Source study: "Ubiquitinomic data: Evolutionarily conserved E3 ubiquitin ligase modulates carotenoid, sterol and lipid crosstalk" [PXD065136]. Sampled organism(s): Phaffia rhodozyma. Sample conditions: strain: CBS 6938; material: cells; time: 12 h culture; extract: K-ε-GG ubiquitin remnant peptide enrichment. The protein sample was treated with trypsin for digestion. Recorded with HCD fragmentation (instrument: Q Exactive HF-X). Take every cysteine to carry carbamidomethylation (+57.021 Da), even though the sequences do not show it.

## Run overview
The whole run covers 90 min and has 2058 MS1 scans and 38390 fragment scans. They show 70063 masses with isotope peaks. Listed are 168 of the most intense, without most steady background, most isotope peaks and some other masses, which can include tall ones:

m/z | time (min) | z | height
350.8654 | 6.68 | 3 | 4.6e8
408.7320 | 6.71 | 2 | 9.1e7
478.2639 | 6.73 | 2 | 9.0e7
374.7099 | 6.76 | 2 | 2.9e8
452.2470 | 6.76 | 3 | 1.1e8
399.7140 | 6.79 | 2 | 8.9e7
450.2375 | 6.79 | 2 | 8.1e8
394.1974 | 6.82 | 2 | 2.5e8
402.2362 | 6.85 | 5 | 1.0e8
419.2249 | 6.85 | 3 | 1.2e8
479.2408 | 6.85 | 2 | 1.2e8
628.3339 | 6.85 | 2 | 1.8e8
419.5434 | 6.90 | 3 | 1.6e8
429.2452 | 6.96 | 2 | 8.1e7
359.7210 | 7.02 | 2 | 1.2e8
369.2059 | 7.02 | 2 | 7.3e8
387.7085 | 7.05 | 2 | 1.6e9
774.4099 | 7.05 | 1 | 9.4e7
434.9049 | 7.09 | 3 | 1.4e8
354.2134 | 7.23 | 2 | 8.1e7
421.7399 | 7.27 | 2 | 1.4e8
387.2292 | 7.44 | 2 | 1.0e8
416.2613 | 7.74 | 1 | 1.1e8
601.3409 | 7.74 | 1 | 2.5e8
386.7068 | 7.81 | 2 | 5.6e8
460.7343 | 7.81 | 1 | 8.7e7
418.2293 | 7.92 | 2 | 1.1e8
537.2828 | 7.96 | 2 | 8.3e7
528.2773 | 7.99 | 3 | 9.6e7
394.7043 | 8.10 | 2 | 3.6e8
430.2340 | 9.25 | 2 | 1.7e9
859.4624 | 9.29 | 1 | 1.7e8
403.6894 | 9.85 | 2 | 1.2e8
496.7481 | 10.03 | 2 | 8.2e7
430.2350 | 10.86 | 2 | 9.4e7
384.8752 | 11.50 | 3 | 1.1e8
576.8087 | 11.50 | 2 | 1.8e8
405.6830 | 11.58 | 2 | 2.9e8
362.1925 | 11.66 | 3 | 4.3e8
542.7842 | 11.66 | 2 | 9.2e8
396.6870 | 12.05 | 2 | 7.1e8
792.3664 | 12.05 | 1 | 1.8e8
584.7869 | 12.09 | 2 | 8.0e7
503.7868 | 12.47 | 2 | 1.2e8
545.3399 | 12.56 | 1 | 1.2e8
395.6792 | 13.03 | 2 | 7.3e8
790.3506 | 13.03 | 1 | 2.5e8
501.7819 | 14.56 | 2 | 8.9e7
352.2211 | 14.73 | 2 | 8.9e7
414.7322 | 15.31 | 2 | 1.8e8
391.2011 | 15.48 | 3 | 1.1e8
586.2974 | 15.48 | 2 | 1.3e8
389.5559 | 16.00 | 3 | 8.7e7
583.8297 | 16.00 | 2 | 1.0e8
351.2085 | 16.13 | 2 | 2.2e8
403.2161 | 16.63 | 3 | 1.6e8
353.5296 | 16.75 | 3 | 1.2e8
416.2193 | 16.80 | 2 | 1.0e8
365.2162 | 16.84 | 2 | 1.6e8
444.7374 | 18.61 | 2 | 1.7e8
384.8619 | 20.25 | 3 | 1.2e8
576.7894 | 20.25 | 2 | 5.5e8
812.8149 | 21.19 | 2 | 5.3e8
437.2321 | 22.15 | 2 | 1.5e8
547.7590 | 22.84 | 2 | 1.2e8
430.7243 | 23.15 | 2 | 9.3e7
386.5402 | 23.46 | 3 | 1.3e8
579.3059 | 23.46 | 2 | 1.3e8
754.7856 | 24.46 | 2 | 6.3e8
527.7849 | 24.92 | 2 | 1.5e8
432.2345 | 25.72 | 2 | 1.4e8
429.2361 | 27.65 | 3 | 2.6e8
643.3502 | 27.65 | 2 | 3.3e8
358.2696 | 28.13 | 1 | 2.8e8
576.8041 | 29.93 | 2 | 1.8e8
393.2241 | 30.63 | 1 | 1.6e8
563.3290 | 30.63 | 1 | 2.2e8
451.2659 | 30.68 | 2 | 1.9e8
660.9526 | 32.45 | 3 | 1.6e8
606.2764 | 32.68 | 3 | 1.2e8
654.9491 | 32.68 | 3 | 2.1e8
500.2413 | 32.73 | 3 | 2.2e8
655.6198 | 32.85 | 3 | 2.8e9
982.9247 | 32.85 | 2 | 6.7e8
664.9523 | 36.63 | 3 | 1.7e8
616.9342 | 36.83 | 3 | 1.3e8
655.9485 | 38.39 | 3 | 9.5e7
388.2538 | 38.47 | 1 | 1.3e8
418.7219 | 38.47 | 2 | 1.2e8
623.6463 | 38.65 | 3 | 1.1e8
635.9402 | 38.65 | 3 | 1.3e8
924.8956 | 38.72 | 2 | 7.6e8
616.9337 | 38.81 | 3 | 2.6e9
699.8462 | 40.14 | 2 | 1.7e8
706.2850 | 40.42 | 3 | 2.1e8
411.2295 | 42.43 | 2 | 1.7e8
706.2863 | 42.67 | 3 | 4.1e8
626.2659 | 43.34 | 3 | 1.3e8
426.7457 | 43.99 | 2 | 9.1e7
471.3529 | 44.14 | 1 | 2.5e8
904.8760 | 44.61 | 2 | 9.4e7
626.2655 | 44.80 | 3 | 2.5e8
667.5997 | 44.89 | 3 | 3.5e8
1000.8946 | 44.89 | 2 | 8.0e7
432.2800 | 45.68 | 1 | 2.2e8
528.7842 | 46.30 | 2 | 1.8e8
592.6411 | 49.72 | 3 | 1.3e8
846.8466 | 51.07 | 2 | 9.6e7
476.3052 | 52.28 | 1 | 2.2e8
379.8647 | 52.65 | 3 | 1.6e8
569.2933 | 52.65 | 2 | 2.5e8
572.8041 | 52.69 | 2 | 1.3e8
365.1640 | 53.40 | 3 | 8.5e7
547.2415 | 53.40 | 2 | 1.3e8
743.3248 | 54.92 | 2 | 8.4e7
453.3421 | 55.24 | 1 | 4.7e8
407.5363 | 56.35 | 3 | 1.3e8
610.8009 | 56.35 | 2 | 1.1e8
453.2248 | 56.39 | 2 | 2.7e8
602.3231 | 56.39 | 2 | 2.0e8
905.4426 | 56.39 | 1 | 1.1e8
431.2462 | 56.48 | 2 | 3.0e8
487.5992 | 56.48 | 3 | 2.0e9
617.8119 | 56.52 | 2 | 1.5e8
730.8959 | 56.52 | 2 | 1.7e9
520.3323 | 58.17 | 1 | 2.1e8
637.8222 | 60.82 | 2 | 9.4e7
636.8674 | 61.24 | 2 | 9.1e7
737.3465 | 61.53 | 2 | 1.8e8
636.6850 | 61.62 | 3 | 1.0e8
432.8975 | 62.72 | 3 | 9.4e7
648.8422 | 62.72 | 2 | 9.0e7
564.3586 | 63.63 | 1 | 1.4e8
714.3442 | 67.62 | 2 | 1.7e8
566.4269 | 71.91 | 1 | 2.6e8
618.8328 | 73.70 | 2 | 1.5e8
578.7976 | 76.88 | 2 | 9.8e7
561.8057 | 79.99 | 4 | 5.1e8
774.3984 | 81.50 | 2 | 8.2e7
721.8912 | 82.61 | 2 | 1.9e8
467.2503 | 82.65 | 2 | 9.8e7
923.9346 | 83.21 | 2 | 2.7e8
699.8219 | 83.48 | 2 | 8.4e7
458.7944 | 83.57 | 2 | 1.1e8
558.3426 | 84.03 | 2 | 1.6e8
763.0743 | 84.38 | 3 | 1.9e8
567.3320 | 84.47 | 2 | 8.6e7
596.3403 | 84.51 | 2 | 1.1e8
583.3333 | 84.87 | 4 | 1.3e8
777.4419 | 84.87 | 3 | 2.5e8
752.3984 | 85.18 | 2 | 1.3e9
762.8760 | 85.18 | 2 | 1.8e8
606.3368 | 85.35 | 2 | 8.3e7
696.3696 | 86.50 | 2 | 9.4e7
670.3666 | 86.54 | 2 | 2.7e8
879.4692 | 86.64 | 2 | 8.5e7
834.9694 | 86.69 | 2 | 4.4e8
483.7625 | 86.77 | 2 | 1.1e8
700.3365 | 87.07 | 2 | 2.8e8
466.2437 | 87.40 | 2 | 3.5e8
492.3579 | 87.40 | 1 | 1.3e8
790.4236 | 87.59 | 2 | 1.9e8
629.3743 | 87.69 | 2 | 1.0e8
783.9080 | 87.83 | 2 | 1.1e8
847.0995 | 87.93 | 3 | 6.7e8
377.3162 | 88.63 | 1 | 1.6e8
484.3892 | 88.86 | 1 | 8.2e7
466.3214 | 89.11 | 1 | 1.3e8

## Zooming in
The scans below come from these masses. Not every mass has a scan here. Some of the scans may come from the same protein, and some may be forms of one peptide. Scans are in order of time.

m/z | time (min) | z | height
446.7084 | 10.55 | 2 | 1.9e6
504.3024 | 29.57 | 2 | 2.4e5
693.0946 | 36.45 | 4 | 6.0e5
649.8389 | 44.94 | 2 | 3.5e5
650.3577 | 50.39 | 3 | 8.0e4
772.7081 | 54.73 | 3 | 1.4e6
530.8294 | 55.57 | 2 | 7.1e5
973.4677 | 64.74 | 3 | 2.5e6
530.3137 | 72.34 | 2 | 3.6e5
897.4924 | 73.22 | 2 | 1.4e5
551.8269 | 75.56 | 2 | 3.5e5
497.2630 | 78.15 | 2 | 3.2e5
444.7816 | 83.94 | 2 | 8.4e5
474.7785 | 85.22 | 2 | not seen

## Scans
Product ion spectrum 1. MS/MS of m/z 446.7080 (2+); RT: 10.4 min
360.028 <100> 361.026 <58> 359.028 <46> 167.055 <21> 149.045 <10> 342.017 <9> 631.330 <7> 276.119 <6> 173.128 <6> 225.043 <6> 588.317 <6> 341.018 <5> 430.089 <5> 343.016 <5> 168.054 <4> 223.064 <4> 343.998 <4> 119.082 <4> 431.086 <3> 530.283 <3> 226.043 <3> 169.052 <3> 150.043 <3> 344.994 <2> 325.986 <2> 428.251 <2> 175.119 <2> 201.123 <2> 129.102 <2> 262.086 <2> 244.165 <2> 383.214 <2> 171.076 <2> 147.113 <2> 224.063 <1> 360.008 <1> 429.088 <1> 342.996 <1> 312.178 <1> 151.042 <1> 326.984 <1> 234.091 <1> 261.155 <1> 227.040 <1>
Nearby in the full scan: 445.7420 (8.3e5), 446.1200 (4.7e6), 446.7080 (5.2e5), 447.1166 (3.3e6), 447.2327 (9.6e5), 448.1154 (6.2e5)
Peak annotations: 175.119 (y1); 234.091 (a2); 262.086 (b2); 312.178 (y2); 383.214 (y3); 530.283 (y4); 631.330 (y5)
Plausible peptides:
  TCTFAHR, probability 90%
Protein: Uncharacterized conserved protein (A0A0F7STY0, Phaffia rhodozyma)

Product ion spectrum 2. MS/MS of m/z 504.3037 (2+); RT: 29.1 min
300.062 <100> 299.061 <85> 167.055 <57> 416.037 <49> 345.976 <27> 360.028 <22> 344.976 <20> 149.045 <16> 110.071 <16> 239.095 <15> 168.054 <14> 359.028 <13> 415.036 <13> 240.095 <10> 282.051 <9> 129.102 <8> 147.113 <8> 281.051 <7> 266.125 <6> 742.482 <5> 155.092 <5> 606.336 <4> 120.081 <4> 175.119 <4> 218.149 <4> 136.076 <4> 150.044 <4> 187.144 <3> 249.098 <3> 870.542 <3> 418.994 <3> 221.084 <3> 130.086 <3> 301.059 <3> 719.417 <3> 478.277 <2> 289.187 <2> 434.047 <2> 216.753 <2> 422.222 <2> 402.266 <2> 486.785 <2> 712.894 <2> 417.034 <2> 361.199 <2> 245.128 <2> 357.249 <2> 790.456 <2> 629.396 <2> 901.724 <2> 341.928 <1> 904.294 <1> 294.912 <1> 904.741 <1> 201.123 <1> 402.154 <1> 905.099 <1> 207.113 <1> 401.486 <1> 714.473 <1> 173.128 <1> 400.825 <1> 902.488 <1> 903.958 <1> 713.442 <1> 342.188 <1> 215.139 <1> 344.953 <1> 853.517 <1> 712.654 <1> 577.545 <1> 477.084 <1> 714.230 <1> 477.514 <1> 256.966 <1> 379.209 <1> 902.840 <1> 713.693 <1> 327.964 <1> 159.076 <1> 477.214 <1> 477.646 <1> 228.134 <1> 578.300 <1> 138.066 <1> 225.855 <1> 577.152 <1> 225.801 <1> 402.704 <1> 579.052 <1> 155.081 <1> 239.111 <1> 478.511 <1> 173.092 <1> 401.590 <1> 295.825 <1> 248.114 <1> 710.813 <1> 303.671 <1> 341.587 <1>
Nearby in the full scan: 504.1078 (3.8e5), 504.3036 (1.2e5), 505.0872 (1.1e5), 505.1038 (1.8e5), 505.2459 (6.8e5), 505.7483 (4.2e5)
Peak annotations: 110.071 (imm(H)); 129.102 (y1-H2O); 130.086 (y1-NH3); 147.113 (y1); 201.123 (y2-NH3); 218.149 (y2); 248.114 (b2-H2O); 249.098 (b2-NH3); 266.125 (b2); 289.187 (y3); 303.671 (b5^2+); 361.199 (b3-H2O); 379.209 (b3); 402.266 (y4); 478.277 (b4); 606.336 (b5); 629.396 (y6); 719.417 (b6); 742.482 (y7); 790.456 (b7); 853.517 (y8-NH3); 870.542 (y8)
Plausible peptides:
  HQLVQLAAK, probability 90%
Protein: Sec63-domain-containing protein (A0A0F7SMR1, Phaffia rhodozyma)

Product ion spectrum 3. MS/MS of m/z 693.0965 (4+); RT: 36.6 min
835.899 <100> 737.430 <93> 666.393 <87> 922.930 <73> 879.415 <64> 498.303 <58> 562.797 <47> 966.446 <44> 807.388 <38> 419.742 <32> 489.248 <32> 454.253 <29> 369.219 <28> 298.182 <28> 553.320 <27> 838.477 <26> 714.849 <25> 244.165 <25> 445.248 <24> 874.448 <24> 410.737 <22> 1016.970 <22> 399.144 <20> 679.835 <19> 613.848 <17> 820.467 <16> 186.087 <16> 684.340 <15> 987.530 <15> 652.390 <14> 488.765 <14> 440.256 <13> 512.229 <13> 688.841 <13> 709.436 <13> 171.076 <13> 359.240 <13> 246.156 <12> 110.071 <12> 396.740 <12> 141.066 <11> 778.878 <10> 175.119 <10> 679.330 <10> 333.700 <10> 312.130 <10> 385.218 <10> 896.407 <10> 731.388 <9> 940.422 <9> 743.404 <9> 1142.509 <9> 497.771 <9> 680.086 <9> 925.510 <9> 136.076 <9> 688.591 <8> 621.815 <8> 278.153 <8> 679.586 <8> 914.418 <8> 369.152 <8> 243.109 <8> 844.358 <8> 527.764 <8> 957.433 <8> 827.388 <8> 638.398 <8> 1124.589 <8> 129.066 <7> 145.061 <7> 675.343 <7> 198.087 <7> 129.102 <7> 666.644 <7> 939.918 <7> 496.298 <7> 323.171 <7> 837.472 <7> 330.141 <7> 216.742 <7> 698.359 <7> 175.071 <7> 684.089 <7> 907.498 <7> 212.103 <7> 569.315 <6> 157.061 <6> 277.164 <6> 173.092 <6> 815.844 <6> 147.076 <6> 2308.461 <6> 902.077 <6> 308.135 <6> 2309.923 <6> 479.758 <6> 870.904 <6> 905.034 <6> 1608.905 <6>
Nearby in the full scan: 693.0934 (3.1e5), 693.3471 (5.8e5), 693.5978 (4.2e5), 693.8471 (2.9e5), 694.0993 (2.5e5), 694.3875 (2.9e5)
Peak annotations: 129.102 (y1-H2O); 145.061 (int. SG); 147.076 (int. SS-CO); 157.061 (int. SS-H2O); 173.092 (int. AT); 175.071 (int. SS); 186.087 (int. GQ); 212.103 (int. PN); 243.109 (int. GGQ); 278.153 (y2); 298.182 (b5^2+); 330.141 (int. SGGQ); 333.700 (b6^2+); 369.219 (b7^2+); 385.218 (b3); 410.737 (b8-H2O^2+); 419.742 (b8^2+); 454.253 (b9-H2O^2+); 489.248 (y4); 497.771 (b10-H2O^2+); 498.303 (b4); 621.815 (y9^2+); 638.398 (a6); 666.393 (b6); 679.330 (y10^2+); 688.591 (parent-H2O^4+); 688.841 (parent-NH3^4+); 709.436 (a7); 714.849 (y11^2+); 731.388 (y5); 737.430 (b7); 778.878 (y12^2+); 807.388 (y13^2+); 820.467 (b8-H2O); 827.388 (y14-NH3^2+); 835.899 (y14^2+); 838.477 (b8); 870.904 (y15-NH3^2+); 879.415 (y15^2+); 907.498 (b9-H2O); 914.418 (y16-NH3^2+); 922.930 (y16^2+); 925.510 (b9); 957.433 (y17-H2O^2+); 966.446 (y17^2+); 1016.970 (y18^2+)
Plausible peptides:
  RVELPAATSSSGGQADRPEEK(gg)PNMK, probability 98%
Protein: Uncharacterized conserved protein (A0A0F7STY0, Phaffia rhodozyma)

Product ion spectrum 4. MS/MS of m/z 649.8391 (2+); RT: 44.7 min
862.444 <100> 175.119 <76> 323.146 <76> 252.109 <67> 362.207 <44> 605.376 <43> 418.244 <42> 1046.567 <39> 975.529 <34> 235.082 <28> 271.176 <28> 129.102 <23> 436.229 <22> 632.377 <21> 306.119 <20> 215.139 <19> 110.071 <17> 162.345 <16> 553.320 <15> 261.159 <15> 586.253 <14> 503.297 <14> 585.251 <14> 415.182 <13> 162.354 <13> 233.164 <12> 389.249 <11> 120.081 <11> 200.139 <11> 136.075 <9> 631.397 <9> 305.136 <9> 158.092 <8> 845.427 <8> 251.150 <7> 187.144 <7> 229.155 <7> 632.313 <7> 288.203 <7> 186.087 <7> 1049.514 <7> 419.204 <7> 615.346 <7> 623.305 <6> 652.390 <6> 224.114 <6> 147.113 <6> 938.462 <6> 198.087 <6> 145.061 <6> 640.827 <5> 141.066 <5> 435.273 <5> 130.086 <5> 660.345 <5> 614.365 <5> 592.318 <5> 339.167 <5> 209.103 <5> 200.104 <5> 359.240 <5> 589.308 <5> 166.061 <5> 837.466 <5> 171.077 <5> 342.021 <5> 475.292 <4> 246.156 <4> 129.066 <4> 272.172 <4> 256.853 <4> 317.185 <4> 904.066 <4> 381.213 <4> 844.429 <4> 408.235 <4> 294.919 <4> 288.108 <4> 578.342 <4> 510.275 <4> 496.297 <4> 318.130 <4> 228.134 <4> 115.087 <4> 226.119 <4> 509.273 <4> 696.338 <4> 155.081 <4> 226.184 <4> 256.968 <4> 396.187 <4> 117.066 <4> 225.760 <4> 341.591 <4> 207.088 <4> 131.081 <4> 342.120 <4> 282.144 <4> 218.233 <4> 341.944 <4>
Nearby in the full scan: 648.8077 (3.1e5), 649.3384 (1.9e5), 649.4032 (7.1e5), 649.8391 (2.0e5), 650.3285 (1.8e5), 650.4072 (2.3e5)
Peak annotations: no ion series assigned
Plausible peptides: no peptide assigned

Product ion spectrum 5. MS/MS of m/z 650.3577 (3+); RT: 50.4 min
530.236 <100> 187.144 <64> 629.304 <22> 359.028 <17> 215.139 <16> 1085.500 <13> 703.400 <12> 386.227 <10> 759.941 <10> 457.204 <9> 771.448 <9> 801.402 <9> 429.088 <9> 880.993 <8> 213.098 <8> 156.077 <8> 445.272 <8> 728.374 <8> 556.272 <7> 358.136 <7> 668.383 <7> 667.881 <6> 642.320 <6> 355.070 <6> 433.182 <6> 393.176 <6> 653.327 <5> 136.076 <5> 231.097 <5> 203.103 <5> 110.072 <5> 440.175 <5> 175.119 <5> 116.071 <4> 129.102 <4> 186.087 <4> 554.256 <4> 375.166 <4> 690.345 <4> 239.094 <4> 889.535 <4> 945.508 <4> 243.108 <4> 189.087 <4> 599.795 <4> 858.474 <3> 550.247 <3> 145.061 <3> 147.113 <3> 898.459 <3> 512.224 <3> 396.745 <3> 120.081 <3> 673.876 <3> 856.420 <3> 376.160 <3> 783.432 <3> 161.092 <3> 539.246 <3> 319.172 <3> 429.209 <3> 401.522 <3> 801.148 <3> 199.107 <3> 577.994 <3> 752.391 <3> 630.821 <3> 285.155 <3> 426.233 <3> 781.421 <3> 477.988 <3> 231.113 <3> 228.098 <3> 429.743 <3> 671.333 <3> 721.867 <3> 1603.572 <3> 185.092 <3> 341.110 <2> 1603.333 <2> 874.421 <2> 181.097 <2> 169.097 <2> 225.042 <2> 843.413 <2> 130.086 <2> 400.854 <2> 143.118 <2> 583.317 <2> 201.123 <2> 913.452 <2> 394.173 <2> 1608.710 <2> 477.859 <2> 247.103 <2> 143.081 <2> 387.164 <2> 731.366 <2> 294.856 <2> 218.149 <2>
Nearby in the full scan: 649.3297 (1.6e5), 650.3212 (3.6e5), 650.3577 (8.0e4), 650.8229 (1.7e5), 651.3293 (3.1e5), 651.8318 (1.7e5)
Peak annotations: 161.092 (a2); 175.119 (y1); 189.087 (b2); 228.098 (b3-H2O); 396.745 (y7^2+); 445.272 (y8^2+); 667.881 (y13^2+); 668.383 (y13^2+ iso1); 703.400 (y14^2+); 759.941 (y15^2+); 880.993 (y18^2+); 889.535 (y8)
Plausible peptides:
  STGGQLASSSALPPPAVRPR, probability 90%
Protein: Bud-site selection protein, BUD22 (A0A0F7SYV4, Phaffia rhodozyma)

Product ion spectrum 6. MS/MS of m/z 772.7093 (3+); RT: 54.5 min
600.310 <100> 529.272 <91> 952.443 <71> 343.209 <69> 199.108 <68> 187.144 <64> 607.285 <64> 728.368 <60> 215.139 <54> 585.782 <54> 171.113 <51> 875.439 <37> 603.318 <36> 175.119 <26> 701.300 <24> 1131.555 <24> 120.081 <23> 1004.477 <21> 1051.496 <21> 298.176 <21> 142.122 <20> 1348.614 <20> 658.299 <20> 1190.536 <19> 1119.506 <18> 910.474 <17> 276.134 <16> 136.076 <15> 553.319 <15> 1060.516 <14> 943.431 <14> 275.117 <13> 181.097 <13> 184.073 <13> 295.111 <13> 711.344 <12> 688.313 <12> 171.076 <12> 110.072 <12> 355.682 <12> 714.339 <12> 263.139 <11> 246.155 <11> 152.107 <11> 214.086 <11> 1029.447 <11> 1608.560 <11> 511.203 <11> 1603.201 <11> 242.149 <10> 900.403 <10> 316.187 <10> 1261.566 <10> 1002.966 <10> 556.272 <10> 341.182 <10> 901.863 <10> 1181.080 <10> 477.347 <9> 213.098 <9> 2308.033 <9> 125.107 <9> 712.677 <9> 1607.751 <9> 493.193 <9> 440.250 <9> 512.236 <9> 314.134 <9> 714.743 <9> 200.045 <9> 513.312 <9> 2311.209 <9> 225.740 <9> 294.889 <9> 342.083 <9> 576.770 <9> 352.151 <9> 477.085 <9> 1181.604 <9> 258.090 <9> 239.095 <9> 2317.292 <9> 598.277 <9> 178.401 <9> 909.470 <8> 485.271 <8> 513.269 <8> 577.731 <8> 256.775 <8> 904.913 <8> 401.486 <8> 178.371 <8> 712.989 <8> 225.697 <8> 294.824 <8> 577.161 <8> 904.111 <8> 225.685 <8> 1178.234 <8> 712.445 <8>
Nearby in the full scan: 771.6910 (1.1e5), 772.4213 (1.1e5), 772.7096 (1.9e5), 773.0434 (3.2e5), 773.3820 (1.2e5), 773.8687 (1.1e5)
Peak annotations: 120.081 (imm(F)); 171.113 (int. TP-CO); 175.119 (y1); 181.097 (int. TP-H2O); 187.144 (a2); 199.108 (int. TP); 215.139 (b2); 246.155 (y2); 276.134 (int. FQ); 314.134 (int. PSE); 343.209 (y3); 355.682 (y7-H2O^2+); 512.236 (int. PTPSE); 529.272 (y5); 556.272 (int. PSEK(gg)); 600.310 (y6); 711.344 (y7-NH3); 714.339 (int. PSEK(gg)SA); 728.368 (y7); 875.439 (y8); 943.431 (y17-H2O^2+); 952.443 (y17^2+); 1002.966 (y18^2+); 1004.477 (y9); 1051.496 (y19^2+); 1119.506 (y10); 1190.536 (y11); 1348.614 (y13)
Plausible peptides:
  LTPTPSEK(gg)SAADEFQAGEPAR, probability 99%
Protein: Uncharacterized conserved protein (A0A0F7STY0, Phaffia rhodozyma)

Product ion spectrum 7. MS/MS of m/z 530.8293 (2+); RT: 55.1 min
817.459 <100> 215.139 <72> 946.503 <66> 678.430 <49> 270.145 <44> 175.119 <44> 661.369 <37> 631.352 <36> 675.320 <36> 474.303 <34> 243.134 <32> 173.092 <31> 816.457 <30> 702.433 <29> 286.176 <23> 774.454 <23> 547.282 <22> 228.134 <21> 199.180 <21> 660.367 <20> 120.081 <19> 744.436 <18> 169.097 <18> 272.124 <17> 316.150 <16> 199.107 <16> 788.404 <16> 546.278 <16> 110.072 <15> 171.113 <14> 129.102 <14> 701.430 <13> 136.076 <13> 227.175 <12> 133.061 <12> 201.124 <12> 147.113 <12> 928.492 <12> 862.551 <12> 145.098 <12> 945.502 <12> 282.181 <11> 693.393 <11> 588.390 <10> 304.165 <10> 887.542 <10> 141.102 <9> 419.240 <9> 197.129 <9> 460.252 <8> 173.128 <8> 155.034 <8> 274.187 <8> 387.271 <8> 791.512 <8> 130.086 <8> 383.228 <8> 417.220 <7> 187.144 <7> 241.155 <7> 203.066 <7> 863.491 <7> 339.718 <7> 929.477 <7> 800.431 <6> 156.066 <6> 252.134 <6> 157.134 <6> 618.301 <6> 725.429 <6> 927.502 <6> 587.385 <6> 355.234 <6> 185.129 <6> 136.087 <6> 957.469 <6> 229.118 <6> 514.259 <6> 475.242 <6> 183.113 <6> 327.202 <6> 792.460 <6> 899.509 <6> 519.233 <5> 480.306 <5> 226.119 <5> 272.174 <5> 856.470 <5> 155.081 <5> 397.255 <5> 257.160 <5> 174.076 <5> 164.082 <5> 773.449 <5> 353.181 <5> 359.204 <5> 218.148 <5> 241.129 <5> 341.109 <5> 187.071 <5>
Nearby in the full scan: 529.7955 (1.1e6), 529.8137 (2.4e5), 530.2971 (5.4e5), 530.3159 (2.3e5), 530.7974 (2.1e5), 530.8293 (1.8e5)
Peak annotations: 110.072 (imm(H)); 129.102 (y1-H2O); 130.086 (y1-NH3); 147.113 (y1); 171.113 (a2); 199.107 (b2); 252.134 (b3-H2O); 270.145 (b3); 339.718 (y6^2+); 355.234 (a4); 383.228 (b4); 397.255 (y3); 480.306 (y9^2+); 678.430 (y6); 791.512 (y7); 862.551 (y8)
Plausible peptides:
  TPALPLAHIK, probability 90%
Protein: Sec63-domain-containing protein (A0A0F7SMR1, Phaffia rhodozyma)
Further peaks fit a co-eluting peptide: TALLLSPSTR, charge 2, m/z 529.81; its peaks: 173.092 (b2); 175.119 (y1); 286.176 (b3); 460.252 (y4); 547.282 (y5); 660.367 (y6); 773.449 (y7)

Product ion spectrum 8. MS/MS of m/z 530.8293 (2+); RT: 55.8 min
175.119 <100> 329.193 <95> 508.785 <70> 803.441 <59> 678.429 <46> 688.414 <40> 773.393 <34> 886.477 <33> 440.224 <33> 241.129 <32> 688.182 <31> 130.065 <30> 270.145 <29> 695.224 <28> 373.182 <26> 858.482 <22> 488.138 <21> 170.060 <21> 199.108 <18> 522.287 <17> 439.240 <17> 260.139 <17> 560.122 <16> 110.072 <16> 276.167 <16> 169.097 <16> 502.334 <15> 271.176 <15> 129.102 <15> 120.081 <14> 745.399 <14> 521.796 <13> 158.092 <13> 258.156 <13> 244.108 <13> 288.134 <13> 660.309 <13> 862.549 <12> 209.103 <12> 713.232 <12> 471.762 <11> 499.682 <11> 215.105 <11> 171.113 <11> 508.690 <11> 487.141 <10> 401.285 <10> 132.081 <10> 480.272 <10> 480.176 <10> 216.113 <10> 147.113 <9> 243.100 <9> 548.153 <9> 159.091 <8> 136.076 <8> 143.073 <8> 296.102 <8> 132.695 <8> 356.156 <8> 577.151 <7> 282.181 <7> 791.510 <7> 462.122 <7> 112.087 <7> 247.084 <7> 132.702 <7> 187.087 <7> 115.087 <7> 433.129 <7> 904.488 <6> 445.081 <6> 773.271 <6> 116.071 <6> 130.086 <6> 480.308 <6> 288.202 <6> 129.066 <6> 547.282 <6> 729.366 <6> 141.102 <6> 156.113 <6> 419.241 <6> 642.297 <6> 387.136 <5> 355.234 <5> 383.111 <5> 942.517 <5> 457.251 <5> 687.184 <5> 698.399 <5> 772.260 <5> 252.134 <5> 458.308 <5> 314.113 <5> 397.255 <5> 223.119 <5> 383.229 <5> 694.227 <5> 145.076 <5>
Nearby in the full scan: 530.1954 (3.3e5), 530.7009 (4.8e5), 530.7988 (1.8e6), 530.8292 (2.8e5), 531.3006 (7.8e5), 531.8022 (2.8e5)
The same precursor as scan 7. The peaks in common include that scan's b3, b4, y1, y3, y6, y7, y8 and y9^2+.
Peak annotations: 110.072 (imm(H)); 129.102 (y1-H2O); 130.086 (y1-NH3); 147.113 (y1); 171.113 (a2); 199.108 (b2); 252.134 (b3-H2O); 270.145 (b3); 355.234 (a4); 383.229 (b4); 397.255 (y3); 480.308 (y9^2+); 678.429 (y6); 791.510 (y7); 862.549 (y8)
Plausible peptides:
  TPALPLAHIK, probability 90%
Protein: Sec63-domain-containing protein (A0A0F7SMR1, Phaffia rhodozyma)
Further peaks fit a co-eluting peptide: TRDWTLLR, charge 2, m/z 530.80; its peaks: 175.119 (y1); 258.156 (b2); 288.202 (y2); 373.182 (b3); 401.285 (y3); 502.334 (y4); 660.309 (b5); 688.414 (y5); 773.393 (b6); 803.441 (y6); 886.477 (b7)

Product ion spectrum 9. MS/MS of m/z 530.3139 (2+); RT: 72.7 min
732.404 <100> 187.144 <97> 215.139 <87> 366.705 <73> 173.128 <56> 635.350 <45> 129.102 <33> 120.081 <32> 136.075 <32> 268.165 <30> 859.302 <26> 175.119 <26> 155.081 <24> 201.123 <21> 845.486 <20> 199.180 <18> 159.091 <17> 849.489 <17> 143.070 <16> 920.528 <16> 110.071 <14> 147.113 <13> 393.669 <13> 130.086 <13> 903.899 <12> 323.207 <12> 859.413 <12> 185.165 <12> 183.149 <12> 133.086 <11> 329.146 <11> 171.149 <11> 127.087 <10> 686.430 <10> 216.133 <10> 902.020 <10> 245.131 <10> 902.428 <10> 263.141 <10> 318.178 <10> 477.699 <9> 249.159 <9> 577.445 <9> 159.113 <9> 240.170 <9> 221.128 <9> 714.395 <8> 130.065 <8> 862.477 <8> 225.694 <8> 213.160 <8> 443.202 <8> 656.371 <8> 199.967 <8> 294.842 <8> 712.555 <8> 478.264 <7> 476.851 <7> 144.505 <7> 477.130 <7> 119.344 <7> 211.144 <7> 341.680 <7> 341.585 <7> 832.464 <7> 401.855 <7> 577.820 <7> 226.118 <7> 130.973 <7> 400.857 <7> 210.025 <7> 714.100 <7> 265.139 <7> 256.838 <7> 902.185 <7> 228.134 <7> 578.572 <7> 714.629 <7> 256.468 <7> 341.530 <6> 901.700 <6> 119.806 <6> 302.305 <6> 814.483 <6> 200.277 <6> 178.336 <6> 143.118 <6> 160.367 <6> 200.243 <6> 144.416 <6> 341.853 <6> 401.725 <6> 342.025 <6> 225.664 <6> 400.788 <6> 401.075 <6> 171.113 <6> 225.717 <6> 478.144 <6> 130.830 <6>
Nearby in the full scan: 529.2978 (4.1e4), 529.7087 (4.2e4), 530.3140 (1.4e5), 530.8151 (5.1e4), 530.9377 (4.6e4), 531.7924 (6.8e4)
Peak annotations: 136.075 (imm(Y)); 175.119 (y1); 187.144 (a2); 215.139 (b2); 318.178 (y5^2+); 366.705 (y6^2+); 635.350 (y5); 714.395 (y6-H2O); 732.404 (y6); 845.486 (y7)
Plausible peptides:
  TLLPPSYLR, probability 55%
Protein: Uncharacterized conserved protein (A0A0F7STY0, Phaffia rhodozyma), if the peptide is right

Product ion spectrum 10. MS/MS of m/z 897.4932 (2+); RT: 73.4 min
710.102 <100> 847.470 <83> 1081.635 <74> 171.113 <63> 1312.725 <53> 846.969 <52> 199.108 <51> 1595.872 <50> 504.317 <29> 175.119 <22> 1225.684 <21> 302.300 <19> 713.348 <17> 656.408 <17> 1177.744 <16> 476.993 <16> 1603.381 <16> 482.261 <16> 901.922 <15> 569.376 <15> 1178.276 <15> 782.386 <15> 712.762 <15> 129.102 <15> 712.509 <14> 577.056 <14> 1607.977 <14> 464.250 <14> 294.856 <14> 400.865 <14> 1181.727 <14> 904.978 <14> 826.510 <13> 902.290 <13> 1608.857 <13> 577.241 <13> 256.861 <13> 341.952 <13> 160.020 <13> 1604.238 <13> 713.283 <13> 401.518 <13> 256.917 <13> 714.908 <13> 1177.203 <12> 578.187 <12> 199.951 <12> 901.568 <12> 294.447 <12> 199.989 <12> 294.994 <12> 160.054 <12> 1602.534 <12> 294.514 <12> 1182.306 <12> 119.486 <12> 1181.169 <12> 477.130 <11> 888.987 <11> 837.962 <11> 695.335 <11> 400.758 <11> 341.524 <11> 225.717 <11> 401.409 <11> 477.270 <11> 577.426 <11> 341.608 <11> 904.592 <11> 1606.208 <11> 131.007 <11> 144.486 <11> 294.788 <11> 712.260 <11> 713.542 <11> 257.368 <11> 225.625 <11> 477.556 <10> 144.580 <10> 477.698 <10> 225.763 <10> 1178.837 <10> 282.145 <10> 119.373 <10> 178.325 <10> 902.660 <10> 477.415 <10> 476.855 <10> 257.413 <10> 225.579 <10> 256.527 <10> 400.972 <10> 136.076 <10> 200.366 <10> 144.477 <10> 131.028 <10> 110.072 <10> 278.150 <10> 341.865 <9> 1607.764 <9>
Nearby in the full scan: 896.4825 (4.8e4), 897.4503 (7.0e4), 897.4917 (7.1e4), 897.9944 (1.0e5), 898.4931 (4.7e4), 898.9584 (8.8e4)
Peak annotations: 171.113 (a2); 175.119 (y1); 199.108 (b2); 278.150 (b3-H2O); 282.145 (int. PPS); 464.250 (b5-H2O); 482.261 (b5); 569.376 (y5); 656.408 (y6); 695.335 (b8-H2O); 713.348 (b8); 826.510 (y8); 837.962 (y18-H2O^2+); 846.969 (y18^2+); 847.470 (y18^2+ iso1); 1081.635 (y11); 1225.684 (y13); 1312.725 (y14); 1595.872 (y17)
Plausible peptides:
  TPPSVSGSPSAAVSPLALR, probability 99%
Protein: Src homology-3 domain (A0A0F7SEW7, Phaffia rhodozyma)

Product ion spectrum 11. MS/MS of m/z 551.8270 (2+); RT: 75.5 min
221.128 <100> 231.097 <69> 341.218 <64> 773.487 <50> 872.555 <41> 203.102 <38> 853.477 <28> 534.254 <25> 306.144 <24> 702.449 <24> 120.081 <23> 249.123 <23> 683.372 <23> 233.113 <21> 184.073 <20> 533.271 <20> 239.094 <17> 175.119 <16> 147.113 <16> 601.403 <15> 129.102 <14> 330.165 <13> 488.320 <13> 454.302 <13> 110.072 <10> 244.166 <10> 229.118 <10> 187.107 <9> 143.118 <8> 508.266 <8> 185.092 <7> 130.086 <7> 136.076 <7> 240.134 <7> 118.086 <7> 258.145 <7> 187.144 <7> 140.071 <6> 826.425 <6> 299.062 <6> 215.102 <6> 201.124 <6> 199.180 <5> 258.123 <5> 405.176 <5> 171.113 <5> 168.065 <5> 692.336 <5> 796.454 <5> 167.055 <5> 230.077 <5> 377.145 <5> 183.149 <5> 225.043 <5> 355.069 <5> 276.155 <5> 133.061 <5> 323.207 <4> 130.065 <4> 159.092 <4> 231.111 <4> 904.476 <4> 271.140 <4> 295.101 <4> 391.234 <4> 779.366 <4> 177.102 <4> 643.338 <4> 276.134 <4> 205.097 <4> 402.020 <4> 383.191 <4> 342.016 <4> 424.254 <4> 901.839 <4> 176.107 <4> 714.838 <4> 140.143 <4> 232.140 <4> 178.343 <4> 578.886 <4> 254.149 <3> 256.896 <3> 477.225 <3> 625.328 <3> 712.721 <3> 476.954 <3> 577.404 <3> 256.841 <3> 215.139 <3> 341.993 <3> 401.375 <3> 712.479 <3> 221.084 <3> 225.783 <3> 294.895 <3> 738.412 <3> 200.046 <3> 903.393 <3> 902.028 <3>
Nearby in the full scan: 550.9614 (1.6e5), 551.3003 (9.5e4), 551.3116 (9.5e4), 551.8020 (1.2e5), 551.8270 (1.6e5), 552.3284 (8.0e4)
Peak annotations: 175.119 (y1); 203.102 (a2); 231.097 (b2); 330.165 (b3); 383.191 (b4-H2O); 488.320 (y4); 601.403 (y5); 702.449 (y6); 773.487 (y7); 872.555 (y8)
Plausible peptides:
  TEVATLSILR, probability 99%
Protein: Sec63-domain-containing protein (A0A0F7SMR1, Phaffia rhodozyma)
Further peaks fit a co-eluting peptide: TFGIGGDLPPK, charge 2, m/z 551.30; its peaks: 147.113 (y1); 244.166 (y2); 249.123 (b2); 306.144 (b3); 341.218 (y3); 454.302 (y4); 533.271 (b6); 683.372 (y7); 796.454 (y8); 853.477 (y9)

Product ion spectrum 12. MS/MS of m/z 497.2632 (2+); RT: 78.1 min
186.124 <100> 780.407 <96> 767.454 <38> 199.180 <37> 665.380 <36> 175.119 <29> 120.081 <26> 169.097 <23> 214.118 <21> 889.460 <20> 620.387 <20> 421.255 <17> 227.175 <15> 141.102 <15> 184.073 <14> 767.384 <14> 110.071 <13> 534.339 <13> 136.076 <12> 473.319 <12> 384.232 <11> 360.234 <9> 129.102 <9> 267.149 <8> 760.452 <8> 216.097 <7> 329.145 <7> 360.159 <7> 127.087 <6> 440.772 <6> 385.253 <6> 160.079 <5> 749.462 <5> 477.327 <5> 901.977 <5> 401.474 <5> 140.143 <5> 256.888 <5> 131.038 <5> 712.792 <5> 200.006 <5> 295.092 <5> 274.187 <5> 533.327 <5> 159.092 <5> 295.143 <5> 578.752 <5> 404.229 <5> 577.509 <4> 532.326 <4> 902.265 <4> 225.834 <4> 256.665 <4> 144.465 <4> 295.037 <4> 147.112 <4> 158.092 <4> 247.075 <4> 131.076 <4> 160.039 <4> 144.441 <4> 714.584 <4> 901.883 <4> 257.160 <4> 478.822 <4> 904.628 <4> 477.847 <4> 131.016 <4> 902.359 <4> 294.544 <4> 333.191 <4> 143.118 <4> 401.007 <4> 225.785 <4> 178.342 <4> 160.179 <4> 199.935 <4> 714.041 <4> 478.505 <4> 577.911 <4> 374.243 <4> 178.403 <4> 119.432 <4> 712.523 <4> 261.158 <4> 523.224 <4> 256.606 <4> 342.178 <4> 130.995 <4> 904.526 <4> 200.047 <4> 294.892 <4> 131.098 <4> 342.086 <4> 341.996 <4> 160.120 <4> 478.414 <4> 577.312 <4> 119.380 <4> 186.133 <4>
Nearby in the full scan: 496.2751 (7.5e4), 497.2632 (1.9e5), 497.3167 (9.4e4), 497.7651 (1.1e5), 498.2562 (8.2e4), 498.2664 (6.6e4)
Peak annotations: 120.081 (imm(F)); 158.092 (y1-NH3); 175.119 (y1); 186.124 (a2); 214.118 (b2); 257.160 (y2-NH3); 274.187 (y2); 329.145 (b3); 333.191 (y5^2+); 360.159 (int. DML); 404.229 (y3-NH3); 421.255 (y3); 534.339 (y4); 665.380 (y5); 780.407 (y6)
Plausible peptides:
  NVDMLFVR, probability 99%
Protein: LSM complex subunit LSM3 (LSM3, A0A0F7SG35, Phaffia rhodozyma)
Further peaks fit a co-eluting peptide: LLFFIGKR, charge 2, m/z 497.32; its peaks: 227.175 (b2); 360.234 (y3); 374.243 (b3); 473.319 (y4); 620.387 (y5); 767.454 (y6)

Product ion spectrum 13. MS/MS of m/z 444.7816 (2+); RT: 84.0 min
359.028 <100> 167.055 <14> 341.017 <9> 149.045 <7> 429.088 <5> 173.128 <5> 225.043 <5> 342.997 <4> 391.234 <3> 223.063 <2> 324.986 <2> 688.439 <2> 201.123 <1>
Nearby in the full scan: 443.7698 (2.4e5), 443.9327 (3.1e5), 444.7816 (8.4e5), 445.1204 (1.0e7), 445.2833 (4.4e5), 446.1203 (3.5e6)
Peak annotations: 173.128 (a2); 201.123 (b2); 391.234 (y3); 688.439 (y6)
Plausible peptides:
  SLAILPFK, probability 90%
Protein: Pyridoxal phosphate phosphatase-related (A0A0F7SFN4, Phaffia rhodozyma)

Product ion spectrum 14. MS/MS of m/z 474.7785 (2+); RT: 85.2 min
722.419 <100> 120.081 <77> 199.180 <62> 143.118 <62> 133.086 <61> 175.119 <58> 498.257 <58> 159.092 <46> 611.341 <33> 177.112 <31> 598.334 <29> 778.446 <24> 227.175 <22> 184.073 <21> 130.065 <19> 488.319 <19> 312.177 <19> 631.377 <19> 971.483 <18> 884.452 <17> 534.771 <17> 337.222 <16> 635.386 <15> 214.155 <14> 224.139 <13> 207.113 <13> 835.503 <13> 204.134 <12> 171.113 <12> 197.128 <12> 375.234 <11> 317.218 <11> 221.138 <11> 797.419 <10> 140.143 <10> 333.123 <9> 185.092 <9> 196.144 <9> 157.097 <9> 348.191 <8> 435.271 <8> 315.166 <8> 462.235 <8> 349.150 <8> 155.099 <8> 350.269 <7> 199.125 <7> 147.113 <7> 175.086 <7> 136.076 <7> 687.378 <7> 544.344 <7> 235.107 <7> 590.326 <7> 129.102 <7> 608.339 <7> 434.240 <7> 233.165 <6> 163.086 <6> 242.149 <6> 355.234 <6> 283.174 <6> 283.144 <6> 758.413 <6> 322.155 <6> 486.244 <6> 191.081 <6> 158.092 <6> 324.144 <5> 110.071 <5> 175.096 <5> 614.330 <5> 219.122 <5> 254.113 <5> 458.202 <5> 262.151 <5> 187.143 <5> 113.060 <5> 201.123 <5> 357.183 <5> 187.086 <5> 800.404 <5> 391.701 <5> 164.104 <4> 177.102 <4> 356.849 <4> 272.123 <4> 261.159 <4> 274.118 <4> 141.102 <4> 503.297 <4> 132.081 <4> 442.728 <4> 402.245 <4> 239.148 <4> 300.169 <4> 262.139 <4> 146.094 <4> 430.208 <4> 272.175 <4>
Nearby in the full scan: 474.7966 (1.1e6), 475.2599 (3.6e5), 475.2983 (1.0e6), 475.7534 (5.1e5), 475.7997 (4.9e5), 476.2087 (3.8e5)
Peak annotations: 120.081 (imm(F)); 129.102 (y1-H2O); 143.118 (a2); 147.113 (y1); 171.113 (b2); 204.134 (y2); 300.169 (b3-H2O); 317.218 (y3); 544.344 (y5); 614.330 (b6-H2O); 631.377 (y6); 778.446 (y7)
Plausible peptides:
  GIFSNLLGK, probability 99%
Protein: Pyridoxal phosphate phosphatase-related (A0A0F7SFN4, Phaffia rhodozyma)

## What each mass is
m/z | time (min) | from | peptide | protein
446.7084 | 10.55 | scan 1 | TCTFAHR | Uncharacterized conserved protein (A0A0F7STY0)
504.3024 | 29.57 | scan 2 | HQLVQLAAK | Sec63-domain-containing protein (A0A0F7SMR1)
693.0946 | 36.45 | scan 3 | RVELPAATSSSGGQADRPEEK(gg)PNMK | Uncharacterized conserved protein (A0A0F7STY0)
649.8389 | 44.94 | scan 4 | not assigned | -
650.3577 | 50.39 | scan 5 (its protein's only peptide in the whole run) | STGGQLASSSALPPPAVRPR | Bud-site selection protein, BUD22 (A0A0F7SYV4) (rests on one peptide)
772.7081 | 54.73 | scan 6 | LTPTPSEK(gg)SAADEFQAGEPAR | Uncharacterized conserved protein (A0A0F7STY0)
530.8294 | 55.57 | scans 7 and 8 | TPALPLAHIK | Sec63-domain-containing protein (A0A0F7SMR1)
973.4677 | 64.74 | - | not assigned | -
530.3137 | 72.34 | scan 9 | TLLPPSYLR (uncertain) | Uncharacterized conserved protein (A0A0F7STY0), if the peptide is right
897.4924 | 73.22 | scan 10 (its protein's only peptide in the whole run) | TPPSVSGSPSAAVSPLALR | Src homology-3 domain (A0A0F7SEW7) (rests on one peptide)
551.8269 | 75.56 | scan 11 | TEVATLSILR | Sec63-domain-containing protein (A0A0F7SMR1)
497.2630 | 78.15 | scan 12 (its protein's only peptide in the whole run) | NVDMLFVR | LSM3 (rests on one peptide)
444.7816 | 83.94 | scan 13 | SLAILPFK | Pyridoxal phosphate phosphatase-related (A0A0F7SFN4)
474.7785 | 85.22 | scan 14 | GIFSNLLGK | Pyridoxal phosphate phosphatase-related (A0A0F7SFN4)

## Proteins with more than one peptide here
- Scans 1, 3 and 6: 3 peptides of Uncharacterized conserved protein (A0A0F7STY0, Phaffia rhodozyma). These scans cover residues 426-432, 466-490 and 558-578 of its 686 residues. Scan 9 may belong here too.
- Scans 2, 7, 8 and 11: 3 peptides of Sec63-domain-containing protein (A0A0F7SMR1, Phaffia rhodozyma). These scans cover residues 129-138, 329-338 and 767-775 of its 1658 residues.
- Scans 13 and 14: 2 peptides of Pyridoxal phosphate phosphatase-related (A0A0F7SFN4, Phaffia rhodozyma). These scans cover residues 125-133 and 171-178 of its 255 residues.